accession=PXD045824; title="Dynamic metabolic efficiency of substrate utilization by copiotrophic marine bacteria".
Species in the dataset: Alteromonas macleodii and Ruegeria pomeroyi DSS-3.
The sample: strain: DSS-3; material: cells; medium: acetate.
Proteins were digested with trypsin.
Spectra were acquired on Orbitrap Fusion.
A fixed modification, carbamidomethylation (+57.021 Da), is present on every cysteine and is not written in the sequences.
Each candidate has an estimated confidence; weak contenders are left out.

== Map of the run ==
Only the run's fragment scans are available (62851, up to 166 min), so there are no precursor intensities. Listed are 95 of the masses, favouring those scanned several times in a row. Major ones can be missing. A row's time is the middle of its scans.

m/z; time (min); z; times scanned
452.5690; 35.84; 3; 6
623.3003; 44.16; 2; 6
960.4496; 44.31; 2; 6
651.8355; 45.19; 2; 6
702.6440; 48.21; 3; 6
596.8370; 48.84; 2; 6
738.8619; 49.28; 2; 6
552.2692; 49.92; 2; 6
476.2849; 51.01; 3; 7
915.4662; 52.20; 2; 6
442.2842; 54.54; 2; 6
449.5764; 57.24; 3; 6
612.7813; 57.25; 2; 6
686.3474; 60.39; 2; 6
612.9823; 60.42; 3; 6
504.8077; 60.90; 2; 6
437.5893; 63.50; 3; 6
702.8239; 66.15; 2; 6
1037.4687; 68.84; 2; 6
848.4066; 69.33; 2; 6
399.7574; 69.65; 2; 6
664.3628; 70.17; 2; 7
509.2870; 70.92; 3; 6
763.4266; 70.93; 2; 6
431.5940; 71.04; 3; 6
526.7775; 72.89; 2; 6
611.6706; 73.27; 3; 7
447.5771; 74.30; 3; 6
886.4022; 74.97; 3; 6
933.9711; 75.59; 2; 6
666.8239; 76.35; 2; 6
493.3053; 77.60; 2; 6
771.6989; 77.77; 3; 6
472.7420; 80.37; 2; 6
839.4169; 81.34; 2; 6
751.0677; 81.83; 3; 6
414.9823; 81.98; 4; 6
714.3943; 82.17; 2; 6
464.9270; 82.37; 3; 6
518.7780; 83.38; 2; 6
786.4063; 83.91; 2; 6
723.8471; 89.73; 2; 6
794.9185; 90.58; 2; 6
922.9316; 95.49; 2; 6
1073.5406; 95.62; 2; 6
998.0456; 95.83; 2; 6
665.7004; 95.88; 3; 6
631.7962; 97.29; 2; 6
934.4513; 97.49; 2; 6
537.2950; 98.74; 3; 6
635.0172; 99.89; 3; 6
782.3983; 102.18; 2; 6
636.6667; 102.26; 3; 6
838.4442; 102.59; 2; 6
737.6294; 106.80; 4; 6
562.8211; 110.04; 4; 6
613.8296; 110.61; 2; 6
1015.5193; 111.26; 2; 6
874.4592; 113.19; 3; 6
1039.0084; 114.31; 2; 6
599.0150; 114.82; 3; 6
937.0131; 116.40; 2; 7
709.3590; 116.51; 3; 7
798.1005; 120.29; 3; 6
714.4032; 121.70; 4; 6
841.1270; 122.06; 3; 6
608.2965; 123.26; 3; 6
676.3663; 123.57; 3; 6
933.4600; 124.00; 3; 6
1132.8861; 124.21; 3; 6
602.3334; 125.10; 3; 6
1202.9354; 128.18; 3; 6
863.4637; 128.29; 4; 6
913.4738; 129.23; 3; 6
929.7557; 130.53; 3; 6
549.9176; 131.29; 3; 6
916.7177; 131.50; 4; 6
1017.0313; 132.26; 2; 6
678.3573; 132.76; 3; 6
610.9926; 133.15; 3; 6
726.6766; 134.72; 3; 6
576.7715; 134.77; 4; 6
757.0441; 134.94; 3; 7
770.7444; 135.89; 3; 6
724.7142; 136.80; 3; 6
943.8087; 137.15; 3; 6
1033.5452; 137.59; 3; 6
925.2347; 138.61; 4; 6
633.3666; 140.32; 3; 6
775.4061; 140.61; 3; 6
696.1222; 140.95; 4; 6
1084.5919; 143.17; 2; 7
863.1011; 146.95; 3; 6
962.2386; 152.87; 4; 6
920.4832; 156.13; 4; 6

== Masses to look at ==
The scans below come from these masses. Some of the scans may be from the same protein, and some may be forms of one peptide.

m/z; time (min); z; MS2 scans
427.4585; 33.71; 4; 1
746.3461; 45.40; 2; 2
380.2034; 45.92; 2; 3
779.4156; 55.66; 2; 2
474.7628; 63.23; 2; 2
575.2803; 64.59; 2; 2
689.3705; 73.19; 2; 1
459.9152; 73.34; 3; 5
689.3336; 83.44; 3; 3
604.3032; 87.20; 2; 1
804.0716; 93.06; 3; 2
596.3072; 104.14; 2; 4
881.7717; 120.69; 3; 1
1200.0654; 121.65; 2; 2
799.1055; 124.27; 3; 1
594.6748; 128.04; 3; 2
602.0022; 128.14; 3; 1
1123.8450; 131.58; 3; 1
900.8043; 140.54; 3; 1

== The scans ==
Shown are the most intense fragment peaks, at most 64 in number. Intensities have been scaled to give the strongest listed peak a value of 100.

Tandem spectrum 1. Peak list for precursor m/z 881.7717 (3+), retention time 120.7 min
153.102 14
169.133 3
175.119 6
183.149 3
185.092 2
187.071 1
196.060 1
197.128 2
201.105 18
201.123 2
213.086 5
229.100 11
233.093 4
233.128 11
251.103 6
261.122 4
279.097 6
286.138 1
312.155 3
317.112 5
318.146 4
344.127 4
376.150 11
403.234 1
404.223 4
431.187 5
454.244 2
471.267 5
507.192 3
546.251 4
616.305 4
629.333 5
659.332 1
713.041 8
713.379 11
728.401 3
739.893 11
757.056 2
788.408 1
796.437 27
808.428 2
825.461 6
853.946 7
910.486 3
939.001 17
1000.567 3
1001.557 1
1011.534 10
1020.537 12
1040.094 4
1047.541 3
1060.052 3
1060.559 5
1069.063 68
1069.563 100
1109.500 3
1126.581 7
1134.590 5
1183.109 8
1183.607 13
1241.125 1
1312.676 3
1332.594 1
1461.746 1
Marked peaks:
y1+: 175.119
y5+: 471.267
y7+: 629.333
y8+: 728.401
y9+: 825.461
y10+: 1011.534
y14++: 739.893
y15++: 796.437
y16++: 853.946
y17++: 910.486
y18++: 939.001
y19++: 1020.537
y20++: 1069.063
y21++: 1134.590
y22++: 1183.109
b2+: 279.097
b3+: 376.150
b4+: 507.192
y5-NH3+: 454.244
y9-NH3+: 808.428
y9-H2O++: 404.223
y14-NH3+: 1461.746
y20-H2O++: 1060.052
y20-NH3++: 1060.559
a2+: 251.103
PV-CO internal: 169.133
DP-CO internal: 185.092
PV internal: 197.128
PM-CO internal: 201.105
DP internal: 213.086
PM internal: 229.100
PY-CO internal: 233.128
PY internal: 261.122
GLD internal: 286.138
PYG internal: 318.146
DPM internal: 344.127
PYGLD internal: 546.251
y20++ isotope: 1069.563
y22++ isotope: 1183.607
Shortlist:
1. YDPMPYGLDLPVRDWPVGTPGAAR [0.99]
Protein: GST N-terminal domain-containing protein (SPO0403, Q5LWD9)

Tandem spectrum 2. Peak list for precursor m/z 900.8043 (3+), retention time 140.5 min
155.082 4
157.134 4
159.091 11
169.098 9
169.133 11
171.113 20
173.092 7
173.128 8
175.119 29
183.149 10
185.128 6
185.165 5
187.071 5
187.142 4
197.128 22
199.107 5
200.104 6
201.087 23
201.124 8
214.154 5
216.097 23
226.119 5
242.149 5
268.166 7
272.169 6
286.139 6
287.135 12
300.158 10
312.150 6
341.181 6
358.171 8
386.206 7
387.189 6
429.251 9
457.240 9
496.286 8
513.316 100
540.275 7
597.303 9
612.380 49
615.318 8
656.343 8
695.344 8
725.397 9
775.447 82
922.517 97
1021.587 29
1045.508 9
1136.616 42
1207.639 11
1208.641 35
Marked peaks:
y1+: 175.119
y5+: 513.316
y6+: 612.380
y7+: 775.447
y8+: 922.517
y9+: 1021.587
y10+: 1136.616
y11+: 1207.639
b2+: 171.113
b5+: 386.206
b6+: 457.240
b8+: 615.318
y5-NH3+: 496.286
b7-H2O+: 540.275
b8-H2O+: 597.303
GP internal: 155.082
LA-CO internal: 157.134
VP-CO internal: 169.133
AT internal: 173.092
SL-CO internal: 173.128
LA internal: 185.128
AD internal: 187.071
VP internal: 197.128
GAA internal: 200.104
SL internal: 201.124
SGA internal: 216.097
VAA internal: 242.149
GPL internal: 268.166
ADV internal: 286.139
SGAA internal: 287.135
LAD internal: 300.158
SLAD internal: 387.189
Shortlist:
1. AVSGAATGPLFGTYSLADVFYVPVAAR [0.90]
Protein: GST N-terminal domain-containing protein (SPO0403, Q5LWD9)

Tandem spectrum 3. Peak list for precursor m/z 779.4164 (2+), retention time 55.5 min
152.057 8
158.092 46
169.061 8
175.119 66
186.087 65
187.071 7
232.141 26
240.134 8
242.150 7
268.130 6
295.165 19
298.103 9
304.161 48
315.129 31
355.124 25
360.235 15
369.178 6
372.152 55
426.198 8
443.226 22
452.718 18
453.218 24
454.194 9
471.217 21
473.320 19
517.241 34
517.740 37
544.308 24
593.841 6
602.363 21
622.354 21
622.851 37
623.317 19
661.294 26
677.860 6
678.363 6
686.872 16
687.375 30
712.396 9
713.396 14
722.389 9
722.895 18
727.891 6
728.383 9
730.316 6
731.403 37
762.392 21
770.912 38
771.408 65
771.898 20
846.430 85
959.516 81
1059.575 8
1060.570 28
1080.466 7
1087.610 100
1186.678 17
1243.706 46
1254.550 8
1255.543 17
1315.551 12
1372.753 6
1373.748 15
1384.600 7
Marked peaks:
y1+: 175.119
y2+: 232.141
y3+: 360.235
y4+: 473.320
y5+: 602.363
y6+: 731.403
y7+: 846.430
y8+: 959.516
y9+: 1087.610
y9++: 544.308
y10+: 1186.678
y10++: 593.841
y11+: 1243.706
y11++: 622.354
y12+: 1372.753
y12++: 686.872
y13++: 722.389
b2+: 186.087
b3+: 315.129
b4+: 372.152
b5+: 471.217
b7+: 712.396
y6-H2O+: 713.396
y12-NH3++: 678.363
b2-NH3+: 169.061
b3-NH3+: 298.103
b4-NH3+: 355.124
b5-NH3+: 454.194
a2+: 158.092
a5+: 443.226
EG internal: 187.071
Shortlist:
1. NAEGVKIDEELKGR [0.99]
Protein: Peptide/opine/nickel uptake family ABC transporter, periplasmic substrate-binding protein (SPO1543, Q5LT71)

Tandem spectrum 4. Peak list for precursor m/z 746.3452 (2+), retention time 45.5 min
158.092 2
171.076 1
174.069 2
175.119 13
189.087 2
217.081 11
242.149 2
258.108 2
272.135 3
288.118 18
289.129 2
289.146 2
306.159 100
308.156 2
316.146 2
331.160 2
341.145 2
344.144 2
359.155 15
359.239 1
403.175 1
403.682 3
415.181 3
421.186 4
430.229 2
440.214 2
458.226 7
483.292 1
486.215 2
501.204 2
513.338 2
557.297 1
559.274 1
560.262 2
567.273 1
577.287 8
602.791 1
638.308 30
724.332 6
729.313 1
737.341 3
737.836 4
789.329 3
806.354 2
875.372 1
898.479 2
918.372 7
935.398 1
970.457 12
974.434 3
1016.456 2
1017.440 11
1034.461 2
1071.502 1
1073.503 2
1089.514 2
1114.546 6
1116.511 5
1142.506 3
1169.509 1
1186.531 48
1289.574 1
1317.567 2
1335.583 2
Marked peaks:
y1+: 175.119
y2+: 306.159
y3+: 421.186
y4+: 577.287
y6+: 806.354
y6++: 403.682
y7+: 935.398
y8+: 1034.461
y9++: 567.273
y10++: 602.791
y11++: 638.308
b2+: 217.081
b3+: 288.118
b4+: 359.155
b5+: 458.226
b6+: 557.297
b10+: 1071.502
b11+: 1186.531
b12+: 1317.567
y1-NH3+: 158.092
y2-NH3+: 289.129
y3-H2O+: 403.175
y4-H2O+: 559.274
y4-NH3+: 560.262
y6-NH3+: 789.329
y7-NH3+: 918.372
y8-H2O+: 1016.456
y8-NH3+: 1017.440
y9-NH3+: 1116.511
b4-H2O+: 341.145
b5-H2O+: 440.214
b11-NH3+: 1169.509
a2+: 189.087
a4+: 331.160
a5+: 430.229
a12+: 1289.574
parent-H2O++: 737.341
parent-NH3++: 737.836
AAV internal: 242.149
DAA internal: 258.108
DR internal: 272.135
NDRD internal: 501.204
Shortlist:
1. TDAAVVENDRDMR [0.99]
Protein: Peptide/opine/nickel uptake family ABC transporter, periplasmic substrate-binding protein (SPO1543, Q5LT71)

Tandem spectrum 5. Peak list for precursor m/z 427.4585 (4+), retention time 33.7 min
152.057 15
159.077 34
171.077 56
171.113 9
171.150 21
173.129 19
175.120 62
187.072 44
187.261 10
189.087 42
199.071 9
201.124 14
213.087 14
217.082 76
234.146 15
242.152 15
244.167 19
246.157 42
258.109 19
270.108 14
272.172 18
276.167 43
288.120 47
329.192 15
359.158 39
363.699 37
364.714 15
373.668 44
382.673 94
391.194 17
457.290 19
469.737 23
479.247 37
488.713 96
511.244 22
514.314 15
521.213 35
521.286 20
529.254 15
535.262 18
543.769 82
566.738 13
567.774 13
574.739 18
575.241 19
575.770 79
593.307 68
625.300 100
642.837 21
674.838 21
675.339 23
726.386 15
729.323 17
Against scan 4, the neutral mass is about 215.13 Da heavier. Recurring here: scan 4's b2+, b3+ and b4+. Shifted by that mass, divided by the ion's charge: scan 4's y2+ to 521.286 (y4+ here), y6++ to 511.244 (y8++ here), y9++ to 674.838 (y11++ here).
Marked peaks:
y4+: 521.286
y8++: 511.244
y9++: 575.770
y10++: 625.300
y11++: 674.838
b2+: 217.082
b3+: 288.120
b4+: 359.158
y2-NH3+: 201.124
y4-CH4SO+: 457.290
y8-CH4SO++: 479.247
y9-CH4SO++: 543.769
y10-CH4SO++: 593.307
y11-CH4SO++: 642.837
b2-H2O+: 199.071
b3-H2O+: 270.108
a2+: 189.087
AAV internal: 242.152
DAA internal: 258.109
y11++ isotope: 675.339
Shortlist:
1. TDAAVVENDRDM(+15.99)RAK [0.99]
Protein: Peptide/opine/nickel uptake family ABC transporter, periplasmic substrate-binding protein (SPO1543, Q5LT71)

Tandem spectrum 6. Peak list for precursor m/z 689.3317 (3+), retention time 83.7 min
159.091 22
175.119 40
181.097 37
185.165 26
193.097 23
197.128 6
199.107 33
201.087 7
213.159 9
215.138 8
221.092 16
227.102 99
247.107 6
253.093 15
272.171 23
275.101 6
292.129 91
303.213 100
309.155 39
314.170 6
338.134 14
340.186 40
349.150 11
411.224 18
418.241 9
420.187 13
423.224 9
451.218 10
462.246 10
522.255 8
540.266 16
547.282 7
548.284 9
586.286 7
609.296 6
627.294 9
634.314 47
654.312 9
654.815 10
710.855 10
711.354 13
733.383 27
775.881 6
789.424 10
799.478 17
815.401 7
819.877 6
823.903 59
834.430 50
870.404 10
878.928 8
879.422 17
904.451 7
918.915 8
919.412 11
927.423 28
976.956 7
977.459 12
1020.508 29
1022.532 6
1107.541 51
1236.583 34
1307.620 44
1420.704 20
Marked peaks:
y1+: 175.119
y2+: 303.213
y3+: 418.241
y4+: 547.282
y5+: 634.314
y6+: 733.383
y7+: 834.430
y8+: 1020.508
y9+: 1107.541
y10+: 1236.583
y11+: 1307.620
y11++: 654.312
y12+: 1420.704
y12++: 710.855
y14++: 823.903
b3+: 292.129
b4+: 420.187
y15-H2O++: 878.928
y15-NH3++: 879.422
GY-CO internal: 193.097
PE-CO internal: 199.107
AE internal: 201.087
GY internal: 221.092
PE internal: 227.102
EIA internal: 314.170
PEI internal: 340.186
GYQ internal: 349.150
PEIA internal: 411.224
PEIAE internal: 540.266
PEIAES internal: 627.294
Imm-W: 159.091
y11++ isotope: 654.815
y12++ isotope: 711.354
Shortlist:
1. AGYQPEIAESWTVSEDKR [0.99]
Protein: Peptide/opine/nickel uptake family ABC transporter, periplasmic substrate-binding protein (SPO1543, Q5LT71)

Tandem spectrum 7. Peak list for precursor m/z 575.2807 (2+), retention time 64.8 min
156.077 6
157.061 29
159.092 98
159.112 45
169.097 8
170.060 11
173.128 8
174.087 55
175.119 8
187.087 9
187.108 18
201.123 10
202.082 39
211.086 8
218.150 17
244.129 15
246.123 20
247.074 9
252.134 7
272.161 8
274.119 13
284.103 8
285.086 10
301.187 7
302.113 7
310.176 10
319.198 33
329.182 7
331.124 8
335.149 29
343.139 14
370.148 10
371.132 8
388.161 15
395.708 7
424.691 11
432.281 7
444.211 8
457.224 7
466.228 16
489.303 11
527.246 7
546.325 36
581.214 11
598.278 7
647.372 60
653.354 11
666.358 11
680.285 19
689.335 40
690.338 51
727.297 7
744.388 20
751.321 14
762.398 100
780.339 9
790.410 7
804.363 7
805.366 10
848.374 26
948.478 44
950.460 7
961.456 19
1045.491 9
Marked peaks:
y2+: 218.150
y3+: 319.198
y4+: 432.281
y5+: 489.303
y6+: 546.325
y7+: 647.372
y8+: 762.398
y9+: 948.478
b2+: 202.082
b3+: 388.161
y2-NH3+: 201.123
y3-H2O+: 301.187
y8-H2O+: 744.388
y9-NH3++: 466.228
b3-H2O+: 370.148
b3-NH3+: 371.132
a2+: 174.087
SW-CO internal: 246.123
GLT internal: 272.161
SW internal: 274.119
WD internal: 302.113
TGGL internal: 329.182
DTGG internal: 331.124
Imm-W: 159.092
Shortlist:
1. NSWDTGGLTAK [0.99]
Protein: Peptide/opine/nickel uptake family ABC transporter, periplasmic substrate-binding protein (SPO1543, Q5LT71)

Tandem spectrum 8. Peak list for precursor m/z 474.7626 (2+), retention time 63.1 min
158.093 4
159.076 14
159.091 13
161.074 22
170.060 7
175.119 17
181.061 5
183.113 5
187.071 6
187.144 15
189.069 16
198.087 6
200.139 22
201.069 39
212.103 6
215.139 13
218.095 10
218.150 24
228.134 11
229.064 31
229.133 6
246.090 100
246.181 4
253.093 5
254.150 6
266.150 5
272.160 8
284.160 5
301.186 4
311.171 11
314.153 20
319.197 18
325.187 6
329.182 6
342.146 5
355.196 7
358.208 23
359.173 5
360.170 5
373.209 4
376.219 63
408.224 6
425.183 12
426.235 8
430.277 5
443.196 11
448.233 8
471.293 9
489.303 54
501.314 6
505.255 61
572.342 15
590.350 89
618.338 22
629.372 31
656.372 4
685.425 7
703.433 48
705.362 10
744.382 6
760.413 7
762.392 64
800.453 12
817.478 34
Marked peaks:
y2+: 218.150
y3+: 319.197
y4+: 376.219
y5+: 489.303
y6+: 590.350
y7+: 703.433
y8+: 817.478
b2+: 246.090
b3+: 359.173
y2-H2O+: 200.139
y3-H2O+: 301.186
y4-H2O+: 358.208
y5-H2O+: 471.293
y6-H2O+: 572.342
y7-H2O+: 685.425
y8-NH3+: 800.453
b2-NH3+: 229.064
b3-NH3+: 342.146
b4-NH3+: 443.196
a2+: 218.095
GT internal: 159.076
IT-CO internal: 187.144
IT internal: 215.139
NI internal: 228.134
TIG-H2O internal: 254.150
TIG internal: 272.160
NIT-H2O internal: 311.171
NIT internal: 329.182
TIGT internal: 373.209
Shortlist:
1. MNITIGTAK [0.99]
Protein: Peptide/opine/nickel uptake family ABC transporter, periplasmic substrate-binding protein (SPO1543, Q5LT71)
Likely also present: GMGSLGAMAR (2+, m/z 475.73): y1+ 175.119, b2+ 189.069, y4+ 448.233, y5+ 505.255, y6+ 618.338, y8+ 762.392

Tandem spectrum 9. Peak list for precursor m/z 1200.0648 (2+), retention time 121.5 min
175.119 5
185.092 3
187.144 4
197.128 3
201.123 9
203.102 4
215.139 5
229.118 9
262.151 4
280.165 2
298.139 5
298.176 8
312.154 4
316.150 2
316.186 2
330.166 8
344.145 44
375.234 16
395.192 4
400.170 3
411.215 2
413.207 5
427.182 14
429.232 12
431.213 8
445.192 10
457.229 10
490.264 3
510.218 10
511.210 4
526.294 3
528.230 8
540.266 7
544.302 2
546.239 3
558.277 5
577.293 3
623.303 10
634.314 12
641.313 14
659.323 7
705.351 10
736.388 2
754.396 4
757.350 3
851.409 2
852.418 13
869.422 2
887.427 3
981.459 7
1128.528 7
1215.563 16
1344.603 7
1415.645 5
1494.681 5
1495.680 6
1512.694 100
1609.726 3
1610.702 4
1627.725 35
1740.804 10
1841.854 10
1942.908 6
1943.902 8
Marked peaks:
y1+: 175.119
y2+: 262.151
y3+: 375.234
y4+: 490.264
y5+: 577.293
y6+: 634.314
y7+: 705.351
y8+: 852.418
y9+: 981.459
y10+: 1128.528
y11+: 1215.563
y12+: 1344.603
y13+: 1415.645
y14+: 1512.694
y15+: 1627.725
y16+: 1740.804
y17+: 1841.854
y18+: 1942.908
b2+: 229.118
b3+: 344.145
b4+: 457.229
b5+: 558.277
b6+: 659.323
b8+: 887.427
y14-H2O+: 1494.681
y14-NH3+: 1495.680
y15-NH3+: 1610.702
b5-H2O+: 540.266
b6-H2O+: 641.313
b7-H2O+: 754.396
b8-H2O+: 869.422
a2+: 201.123
a3+: 316.150
a4+: 429.232
TT-H2O internal: 185.092
IT-CO internal: 187.144
IT-H2O internal: 197.128
TT internal: 203.102
IT internal: 215.139
PAE internal: 298.139
ITT-H2O internal: 298.176
DIT-H2O internal: 312.154
ITT internal: 316.186
DIT internal: 330.166
DITT internal: 431.213
DDIT internal: 445.192
y18+ isotope: 1943.902
Shortlist:
1. IDDITTLDPAESFEFAGSDLSR [0.99]
Protein: Peptide/opine/nickel uptake family ABC transporter, periplasmic substrate-binding protein (SPO1543, Q5LT71)

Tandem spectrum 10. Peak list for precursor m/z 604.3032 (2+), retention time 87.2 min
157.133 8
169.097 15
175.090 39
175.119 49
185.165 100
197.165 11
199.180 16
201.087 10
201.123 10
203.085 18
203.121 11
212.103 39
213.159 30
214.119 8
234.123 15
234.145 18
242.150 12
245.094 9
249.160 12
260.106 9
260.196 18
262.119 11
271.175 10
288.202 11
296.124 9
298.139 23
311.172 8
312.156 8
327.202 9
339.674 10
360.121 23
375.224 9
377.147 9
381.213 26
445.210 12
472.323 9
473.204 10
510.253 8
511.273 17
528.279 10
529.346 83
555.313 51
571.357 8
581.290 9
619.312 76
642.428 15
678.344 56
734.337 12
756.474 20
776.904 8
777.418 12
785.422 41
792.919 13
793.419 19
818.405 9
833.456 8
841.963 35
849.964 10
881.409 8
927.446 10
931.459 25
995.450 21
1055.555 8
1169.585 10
Marked peaks:
y2+: 260.196
y3+: 375.224
y5+: 619.312
y6+: 734.337
y7+: 881.409
y8+: 995.450
b2+: 213.159
b3+: 327.202
y5-CH4SO+: 555.313
a2+: 185.165
DPM(+15.99) internal: 360.121
NFD internal: 377.147
PM(+15.99)DL internal: 473.204
Shortlist:
1. LVNFDPM(+15.99)DLK [0.99]
Protein: Peptide/opine/nickel uptake family ABC transporter, periplasmic substrate-binding protein (SPO1543, Q5LT71)
Likely also present: KLLDRGEAGDNIGALLR (3+, m/z 604.34): y1+ 175.119, y2+ 288.202, y4+ 472.323, y5+ 529.346, y6+ 642.428, y7+ 756.474, b11+ 1169.585

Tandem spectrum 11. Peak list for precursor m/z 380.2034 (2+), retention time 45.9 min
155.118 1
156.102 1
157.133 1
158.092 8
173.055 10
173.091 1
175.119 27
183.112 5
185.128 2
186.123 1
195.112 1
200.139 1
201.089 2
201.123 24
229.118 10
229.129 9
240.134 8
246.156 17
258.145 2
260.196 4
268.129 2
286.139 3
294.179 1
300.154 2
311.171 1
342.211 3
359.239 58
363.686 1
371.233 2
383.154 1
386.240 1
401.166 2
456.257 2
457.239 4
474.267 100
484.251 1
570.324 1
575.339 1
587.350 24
Marked peaks:
y1+: 175.119
y2+: 246.156
y3+: 359.239
y4+: 474.267
y5+: 587.350
y5++: 294.179
b2+: 173.055
b3+: 286.139
b4+: 401.166
y1-NH3+: 158.092
y2-NH3+: 229.129
y3-NH3+: 342.211
y4-H2O+: 456.257
y4-NH3+: 457.239
y5-NH3+: 570.324
b3-H2O+: 268.129
b4-H2O+: 383.154
a3+: 258.145
IA-CO internal: 157.133
IA internal: 185.128
DI-CO internal: 201.123
DI internal: 229.118
DIA internal: 300.154
Shortlist:
1. GDIDIAR [0.99]
Protein: Peptide/opine/nickel uptake family ABC transporter, periplasmic substrate-binding protein (SPO1543, Q5LT71)

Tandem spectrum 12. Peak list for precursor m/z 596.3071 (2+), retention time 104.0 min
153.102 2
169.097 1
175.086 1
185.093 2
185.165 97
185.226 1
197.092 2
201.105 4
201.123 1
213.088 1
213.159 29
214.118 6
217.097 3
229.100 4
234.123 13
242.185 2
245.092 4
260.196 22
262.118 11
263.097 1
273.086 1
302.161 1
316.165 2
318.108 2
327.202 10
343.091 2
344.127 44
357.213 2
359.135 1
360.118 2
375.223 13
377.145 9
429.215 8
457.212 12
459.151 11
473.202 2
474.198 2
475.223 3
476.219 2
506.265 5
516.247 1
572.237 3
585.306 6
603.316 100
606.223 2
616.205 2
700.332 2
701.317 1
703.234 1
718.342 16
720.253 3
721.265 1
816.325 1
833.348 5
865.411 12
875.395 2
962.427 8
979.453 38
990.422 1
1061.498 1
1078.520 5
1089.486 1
Compared with scan 10, the neutral mass is about 15.99 Da lighter. Recurring here: that scan's b2+, b3+, y2+ and y3+. Shifted by that mass: scan 10's y5+ to 603.316, y6+ to 718.342, y7+ to 865.411, y8+ to 979.453.
Marked peaks:
y2+: 260.196
y3+: 375.223
y4+: 506.265
y5+: 603.316
y5++: 302.161
y6+: 718.342
y7+: 865.411
y8+: 979.453
y9+: 1078.520
b2+: 213.159
b3+: 327.202
y2-H2O+: 242.185
y3-H2O+: 357.213
y5-H2O+: 585.306
y6-H2O+: 700.332
y6-NH3+: 701.317
y8-NH3+: 962.427
y9-NH3+: 1061.498
a2+: 185.165
DP-CO internal: 185.093
PM-CO internal: 201.105
DP internal: 213.088
VN internal: 214.118
PM internal: 229.100
NF-CO internal: 234.123
NF internal: 262.118
DPM internal: 344.127
NFD internal: 377.145
PMDL internal: 457.212
DPMD internal: 459.151
NFDP internal: 474.198
Shortlist:
1. LVNFDPMDLK [0.99]
Protein: Peptide/opine/nickel uptake family ABC transporter, periplasmic substrate-binding protein (SPO1543, Q5LT71)

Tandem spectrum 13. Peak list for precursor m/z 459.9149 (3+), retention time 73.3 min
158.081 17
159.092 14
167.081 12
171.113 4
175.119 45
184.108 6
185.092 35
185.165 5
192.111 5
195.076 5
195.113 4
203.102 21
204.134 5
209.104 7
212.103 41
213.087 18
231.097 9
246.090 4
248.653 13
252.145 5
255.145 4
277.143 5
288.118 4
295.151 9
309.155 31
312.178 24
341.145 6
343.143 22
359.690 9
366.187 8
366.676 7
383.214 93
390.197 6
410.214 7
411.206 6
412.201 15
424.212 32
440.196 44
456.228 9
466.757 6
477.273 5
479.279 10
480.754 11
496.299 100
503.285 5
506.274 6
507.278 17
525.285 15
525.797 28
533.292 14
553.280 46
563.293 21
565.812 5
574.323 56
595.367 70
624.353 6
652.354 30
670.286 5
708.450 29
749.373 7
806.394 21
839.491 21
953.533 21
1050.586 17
Marked peaks:
y1+: 175.119
y2+: 312.178
y3+: 383.214
y3++: 192.111
y4+: 496.299
y4++: 248.653
y5+: 595.367
y6+: 708.450
y7+: 839.491
y8+: 953.533
y8++: 477.273
y9+: 1050.586
y9++: 525.797
y10++: 574.323
b2+: 231.097
b6+: 670.286
y2-NH3+: 295.151
y3-NH3+: 366.187
y10-NH3++: 565.812
b2-H2O+: 213.087
a2+: 203.102
PN-CO internal: 184.108
PP internal: 195.113
AH internal: 209.104
PN internal: 212.103
NM internal: 246.090
PPN internal: 309.155
PNM internal: 343.143
PPNM internal: 440.196
PNML internal: 456.228
PPNML internal: 553.280
Shortlist:
1. ETPPNMLVIAHR [0.99]
Protein: Peptide/opine/nickel uptake family ABC transporter, periplasmic substrate-binding protein (SPO1543, Q5LT71)

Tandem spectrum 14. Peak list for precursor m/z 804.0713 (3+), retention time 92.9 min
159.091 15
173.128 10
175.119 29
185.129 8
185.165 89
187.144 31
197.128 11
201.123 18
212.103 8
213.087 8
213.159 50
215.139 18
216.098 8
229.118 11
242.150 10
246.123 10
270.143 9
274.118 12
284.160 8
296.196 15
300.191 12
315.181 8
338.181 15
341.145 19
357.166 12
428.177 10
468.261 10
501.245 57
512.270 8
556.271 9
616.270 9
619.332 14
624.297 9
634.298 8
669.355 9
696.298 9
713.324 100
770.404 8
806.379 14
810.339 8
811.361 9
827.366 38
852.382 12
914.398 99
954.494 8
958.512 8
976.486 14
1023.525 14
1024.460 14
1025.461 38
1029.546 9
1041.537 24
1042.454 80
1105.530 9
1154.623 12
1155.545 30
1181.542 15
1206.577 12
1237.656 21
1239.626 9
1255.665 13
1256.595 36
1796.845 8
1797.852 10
Marked peaks:
y1+: 175.119
y2+: 338.181
y3+: 501.245
y4+: 616.270
y5+: 713.324
y5++: 357.166
y6+: 827.366
y7+: 914.398
y8+: 1042.454
y9+: 1155.545
y10+: 1256.595
y15+: 1796.845
b2+: 213.159
b3+: 300.191
b8+: 954.494
b9+: 1041.537
b10+: 1154.623
b11+: 1255.665
y5-NH3+: 696.298
y6-NH3+: 810.339
b4-H2O+: 468.261
b9-H2O+: 1023.525
b9-H2O++: 512.270
b11-H2O+: 1237.656
b11-H2O++: 619.332
a2+: 185.165
IT-CO internal: 187.144
IT-H2O internal: 197.128
PN internal: 212.103
PD internal: 213.087
IT internal: 215.139
QS internal: 216.098
IQ internal: 242.150
SW-CO internal: 246.123
SW internal: 274.118
WK internal: 315.181
PNE internal: 341.145
PNES internal: 428.177
Imm-W: 159.091
y15+ isotope: 1797.852
Shortlist:
1. LVSWKPNESITIQSNPDYYR [0.99]
Protein: Peptide/opine/nickel uptake family ABC transporter, periplasmic substrate-binding protein (SPO1543, Q5LT71)
Likely also present: VTSLTEGLTAGDVMGR (2+, m/z 803.91): b2+ 201.123, y6+ 634.298, y8+ 806.379, y10+ 976.486, y11+ 1105.530, y12+ 1206.577

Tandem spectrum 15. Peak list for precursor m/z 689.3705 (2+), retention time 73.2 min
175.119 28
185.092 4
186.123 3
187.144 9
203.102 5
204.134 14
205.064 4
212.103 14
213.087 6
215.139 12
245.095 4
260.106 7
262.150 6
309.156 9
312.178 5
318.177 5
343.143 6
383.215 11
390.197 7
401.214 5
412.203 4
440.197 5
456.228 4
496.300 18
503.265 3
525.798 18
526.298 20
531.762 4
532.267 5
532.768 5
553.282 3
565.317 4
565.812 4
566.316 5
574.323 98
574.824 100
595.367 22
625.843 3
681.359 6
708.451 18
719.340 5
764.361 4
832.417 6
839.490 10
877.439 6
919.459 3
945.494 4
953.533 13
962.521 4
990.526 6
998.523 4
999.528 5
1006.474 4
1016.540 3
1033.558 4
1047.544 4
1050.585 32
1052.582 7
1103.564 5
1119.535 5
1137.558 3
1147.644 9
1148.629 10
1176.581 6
The same neutral mass as scan 13, at another charge and at about the same time. Shared peaks include that scan's y4+, y5+, y6+, y7+, y8+, y9+, y9++ and y10++.
Marked peaks:
y1+: 175.119
y2+: 312.178
y3+: 383.215
y4+: 496.300
y5+: 595.367
y6+: 708.451
y7+: 839.490
y8+: 953.533
y9+: 1050.585
y9++: 525.798
y10+: 1147.644
y10++: 574.323
y9-NH3+: 1033.558
y10-NH3++: 565.812
b2-H2O+: 213.087
a2+: 203.102
PN internal: 212.103
PPN internal: 309.156
PNM internal: 343.143
PPNM internal: 440.197
PNML internal: 456.228
PPNML internal: 553.282
y9++ isotope: 526.298
y10-NH3++ isotope: 566.316
y10++ isotope: 574.824
Shortlist:
1. ETPPNMLVIAHR [0.99]
Protein: Peptide/opine/nickel uptake family ABC transporter, periplasmic substrate-binding protein (SPO1543, Q5LT71)

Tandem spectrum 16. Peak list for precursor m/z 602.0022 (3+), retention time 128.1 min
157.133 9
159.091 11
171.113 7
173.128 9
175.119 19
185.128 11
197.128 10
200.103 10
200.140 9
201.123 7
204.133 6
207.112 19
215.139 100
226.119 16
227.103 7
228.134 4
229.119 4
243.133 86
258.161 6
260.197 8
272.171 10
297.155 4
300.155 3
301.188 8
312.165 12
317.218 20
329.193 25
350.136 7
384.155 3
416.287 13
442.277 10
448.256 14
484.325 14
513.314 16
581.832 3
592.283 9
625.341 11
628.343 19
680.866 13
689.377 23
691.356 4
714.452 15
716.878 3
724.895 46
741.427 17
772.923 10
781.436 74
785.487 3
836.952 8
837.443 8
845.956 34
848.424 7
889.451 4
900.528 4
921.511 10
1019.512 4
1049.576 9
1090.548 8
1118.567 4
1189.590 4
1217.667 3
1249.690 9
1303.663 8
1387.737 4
Marked peaks: nothing assigned
Shortlist: not identified

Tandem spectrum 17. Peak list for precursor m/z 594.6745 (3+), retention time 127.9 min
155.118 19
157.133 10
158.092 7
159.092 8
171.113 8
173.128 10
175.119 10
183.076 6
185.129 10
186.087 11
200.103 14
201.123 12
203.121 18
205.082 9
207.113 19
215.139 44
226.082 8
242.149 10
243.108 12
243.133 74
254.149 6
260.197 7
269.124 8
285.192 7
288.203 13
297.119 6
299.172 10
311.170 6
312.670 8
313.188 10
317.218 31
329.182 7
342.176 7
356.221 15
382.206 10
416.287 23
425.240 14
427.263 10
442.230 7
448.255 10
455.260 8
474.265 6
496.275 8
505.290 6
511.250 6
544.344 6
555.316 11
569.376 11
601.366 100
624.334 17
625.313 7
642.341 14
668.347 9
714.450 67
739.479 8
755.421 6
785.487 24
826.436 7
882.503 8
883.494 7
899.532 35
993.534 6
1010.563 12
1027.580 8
Marked peaks:
y2+: 260.197
y3+: 317.218
y4+: 416.287
y5+: 544.344
y6+: 601.366
y7+: 714.450
y8+: 785.487
y9+: 899.532
y10+: 1027.580
b2+: 243.133
b3+: 356.221
b5+: 555.316
b6+: 642.341
b7+: 755.421
b8+: 883.494
y9-NH3+: 882.503
y10-NH3+: 1010.563
b6-H2O+: 624.334
b6-NH3+: 625.313
a2+: 215.139
IA-CO internal: 157.133
NA-CO internal: 158.092
LG internal: 171.113
SL-CO internal: 173.128
IA internal: 185.129
NA internal: 186.087
AQ internal: 200.103
SL internal: 201.123
LQ internal: 242.149
QN internal: 243.108
NAL internal: 299.172
QSL-H2O internal: 311.170
IAQ internal: 313.188
QSL internal: 329.182
GQVG internal: 342.176
EIAQ internal: 442.230
Shortlist:
1. IEIAQSLQNALGQVGIK [0.99]
Protein: Peptide/opine/nickel uptake family ABC transporter, periplasmic substrate-binding protein (SPO1543, Q5LT71)

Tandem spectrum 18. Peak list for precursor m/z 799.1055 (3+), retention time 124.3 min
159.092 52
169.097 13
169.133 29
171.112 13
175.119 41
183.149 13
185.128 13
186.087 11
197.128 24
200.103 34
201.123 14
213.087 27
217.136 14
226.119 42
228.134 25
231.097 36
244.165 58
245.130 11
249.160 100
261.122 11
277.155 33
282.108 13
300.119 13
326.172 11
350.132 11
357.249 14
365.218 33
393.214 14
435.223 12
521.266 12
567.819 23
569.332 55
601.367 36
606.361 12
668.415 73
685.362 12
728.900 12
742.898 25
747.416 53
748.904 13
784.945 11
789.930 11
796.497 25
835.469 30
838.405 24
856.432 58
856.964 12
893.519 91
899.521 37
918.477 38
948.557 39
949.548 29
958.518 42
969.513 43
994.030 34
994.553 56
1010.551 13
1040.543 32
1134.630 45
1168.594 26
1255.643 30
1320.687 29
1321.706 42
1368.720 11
Compared with scan 17, this peptide measures about 613.29 Da heavier. Shared peaks include that scan's y6+ and y9+. Shifted by that mass: scan 17's b2+ to 856.432 (b7+ here), b3+ to 969.513 (b8+ here), b5+ to 1168.594 (b10+ here), b6+ to 1255.643 (b11+ here), b7+ to 1368.720 (b12+ here).
Marked peaks:
y6+: 601.367
y9+: 899.521
b7+: 856.432
b8+: 969.513
b9+: 1040.543
b10+: 1168.594
b11+: 1255.643
b12+: 1368.720
b13++: 748.904
y10-NH3+: 1010.551
b7-H2O+: 838.405
Shortlist:
1. EAQERIEIAQSLQNALGQVGIK [0.90]
Protein: Peptide/opine/nickel uptake family ABC transporter, periplasmic substrate-binding protein (SPO1543, Q5LT71)

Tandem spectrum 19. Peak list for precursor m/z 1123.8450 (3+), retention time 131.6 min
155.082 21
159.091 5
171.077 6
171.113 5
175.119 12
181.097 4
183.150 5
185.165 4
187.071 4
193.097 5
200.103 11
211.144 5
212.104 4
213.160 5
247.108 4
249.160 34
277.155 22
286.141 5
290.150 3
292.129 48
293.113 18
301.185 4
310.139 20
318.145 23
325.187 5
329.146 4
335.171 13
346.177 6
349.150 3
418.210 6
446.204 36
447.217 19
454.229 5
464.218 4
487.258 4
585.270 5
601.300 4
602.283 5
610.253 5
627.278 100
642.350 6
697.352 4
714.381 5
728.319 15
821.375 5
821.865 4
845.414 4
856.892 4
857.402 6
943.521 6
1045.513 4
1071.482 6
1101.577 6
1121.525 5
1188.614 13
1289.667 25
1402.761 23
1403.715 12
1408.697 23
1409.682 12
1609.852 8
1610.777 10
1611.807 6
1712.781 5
Marked peaks: nothing assigned
Shortlist: unassigned

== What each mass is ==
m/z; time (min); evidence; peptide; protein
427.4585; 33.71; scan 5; TDAAVVENDRDM(+15.99)RAK; Peptide/opine/nickel uptake family ABC transporter, periplasmic substrate-binding protein (Q5LT71)
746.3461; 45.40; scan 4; TDAAVVENDRDMR; Peptide/opine/nickel uptake family ABC transporter, periplasmic substrate-binding protein (Q5LT71)
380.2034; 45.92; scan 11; GDIDIAR; Peptide/opine/nickel uptake family ABC transporter, periplasmic substrate-binding protein (Q5LT71)
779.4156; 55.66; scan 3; NAEGVKIDEELKGR; Peptide/opine/nickel uptake family ABC transporter, periplasmic substrate-binding protein (Q5LT71)
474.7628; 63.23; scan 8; MNITIGTAK; Peptide/opine/nickel uptake family ABC transporter, periplasmic substrate-binding protein (Q5LT71)
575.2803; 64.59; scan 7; NSWDTGGLTAK; Peptide/opine/nickel uptake family ABC transporter, periplasmic substrate-binding protein (Q5LT71)
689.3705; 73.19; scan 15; ETPPNMLVIAHR; Peptide/opine/nickel uptake family ABC transporter, periplasmic substrate-binding protein (Q5LT71)
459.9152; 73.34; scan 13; ETPPNMLVIAHR; Peptide/opine/nickel uptake family ABC transporter, periplasmic substrate-binding protein (Q5LT71)
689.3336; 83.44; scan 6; AGYQPEIAESWTVSEDKR; Peptide/opine/nickel uptake family ABC transporter, periplasmic substrate-binding protein (Q5LT71)
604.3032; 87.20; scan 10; LVNFDPM(+15.99)DLK; Peptide/opine/nickel uptake family ABC transporter, periplasmic substrate-binding protein (Q5LT71)
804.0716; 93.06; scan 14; LVSWKPNESITIQSNPDYYR; Peptide/opine/nickel uptake family ABC transporter, periplasmic substrate-binding protein (Q5LT71)
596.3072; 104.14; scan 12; LVNFDPMDLK; Peptide/opine/nickel uptake family ABC transporter, periplasmic substrate-binding protein (Q5LT71)
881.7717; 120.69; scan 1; YDPMPYGLDLPVRDWPVGTPGAAR; GST N-terminal domain-containing protein (Q5LWD9)
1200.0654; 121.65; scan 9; IDDITTLDPAESFEFAGSDLSR; Peptide/opine/nickel uptake family ABC transporter, periplasmic substrate-binding protein (Q5LT71)
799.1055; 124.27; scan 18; EAQERIEIAQSLQNALGQVGIK; Peptide/opine/nickel uptake family ABC transporter, periplasmic substrate-binding protein (Q5LT71)
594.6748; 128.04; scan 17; IEIAQSLQNALGQVGIK; Peptide/opine/nickel uptake family ABC transporter, periplasmic substrate-binding protein (Q5LT71)
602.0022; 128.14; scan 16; not assigned; -
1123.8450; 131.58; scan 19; not assigned; -
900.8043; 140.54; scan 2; AVSGAATGPLFGTYSLADVFYVPVAAR; GST N-terminal domain-containing protein (Q5LWD9)

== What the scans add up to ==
- Scans 1 and 2: 2 peptides of GST N-terminal domain-containing protein (SPO0403, Q5LWD9). These scans cover residues 147-173 and 210-233 of its 291 residues.
- Scans 3, 4, 5, 6, 7, 8, 9, 10, 11, 12, 13, 14, 15, 17 and 18: 13 peptides of Peptide/opine/nickel uptake family ABC transporter, periplasmic substrate-binding protein (SPO1543, Q5LT71). These scans cover residues 29-62, 68-95, 213-232, 258-264, 276-289, 377-407 and 459-484 of its 534 residues.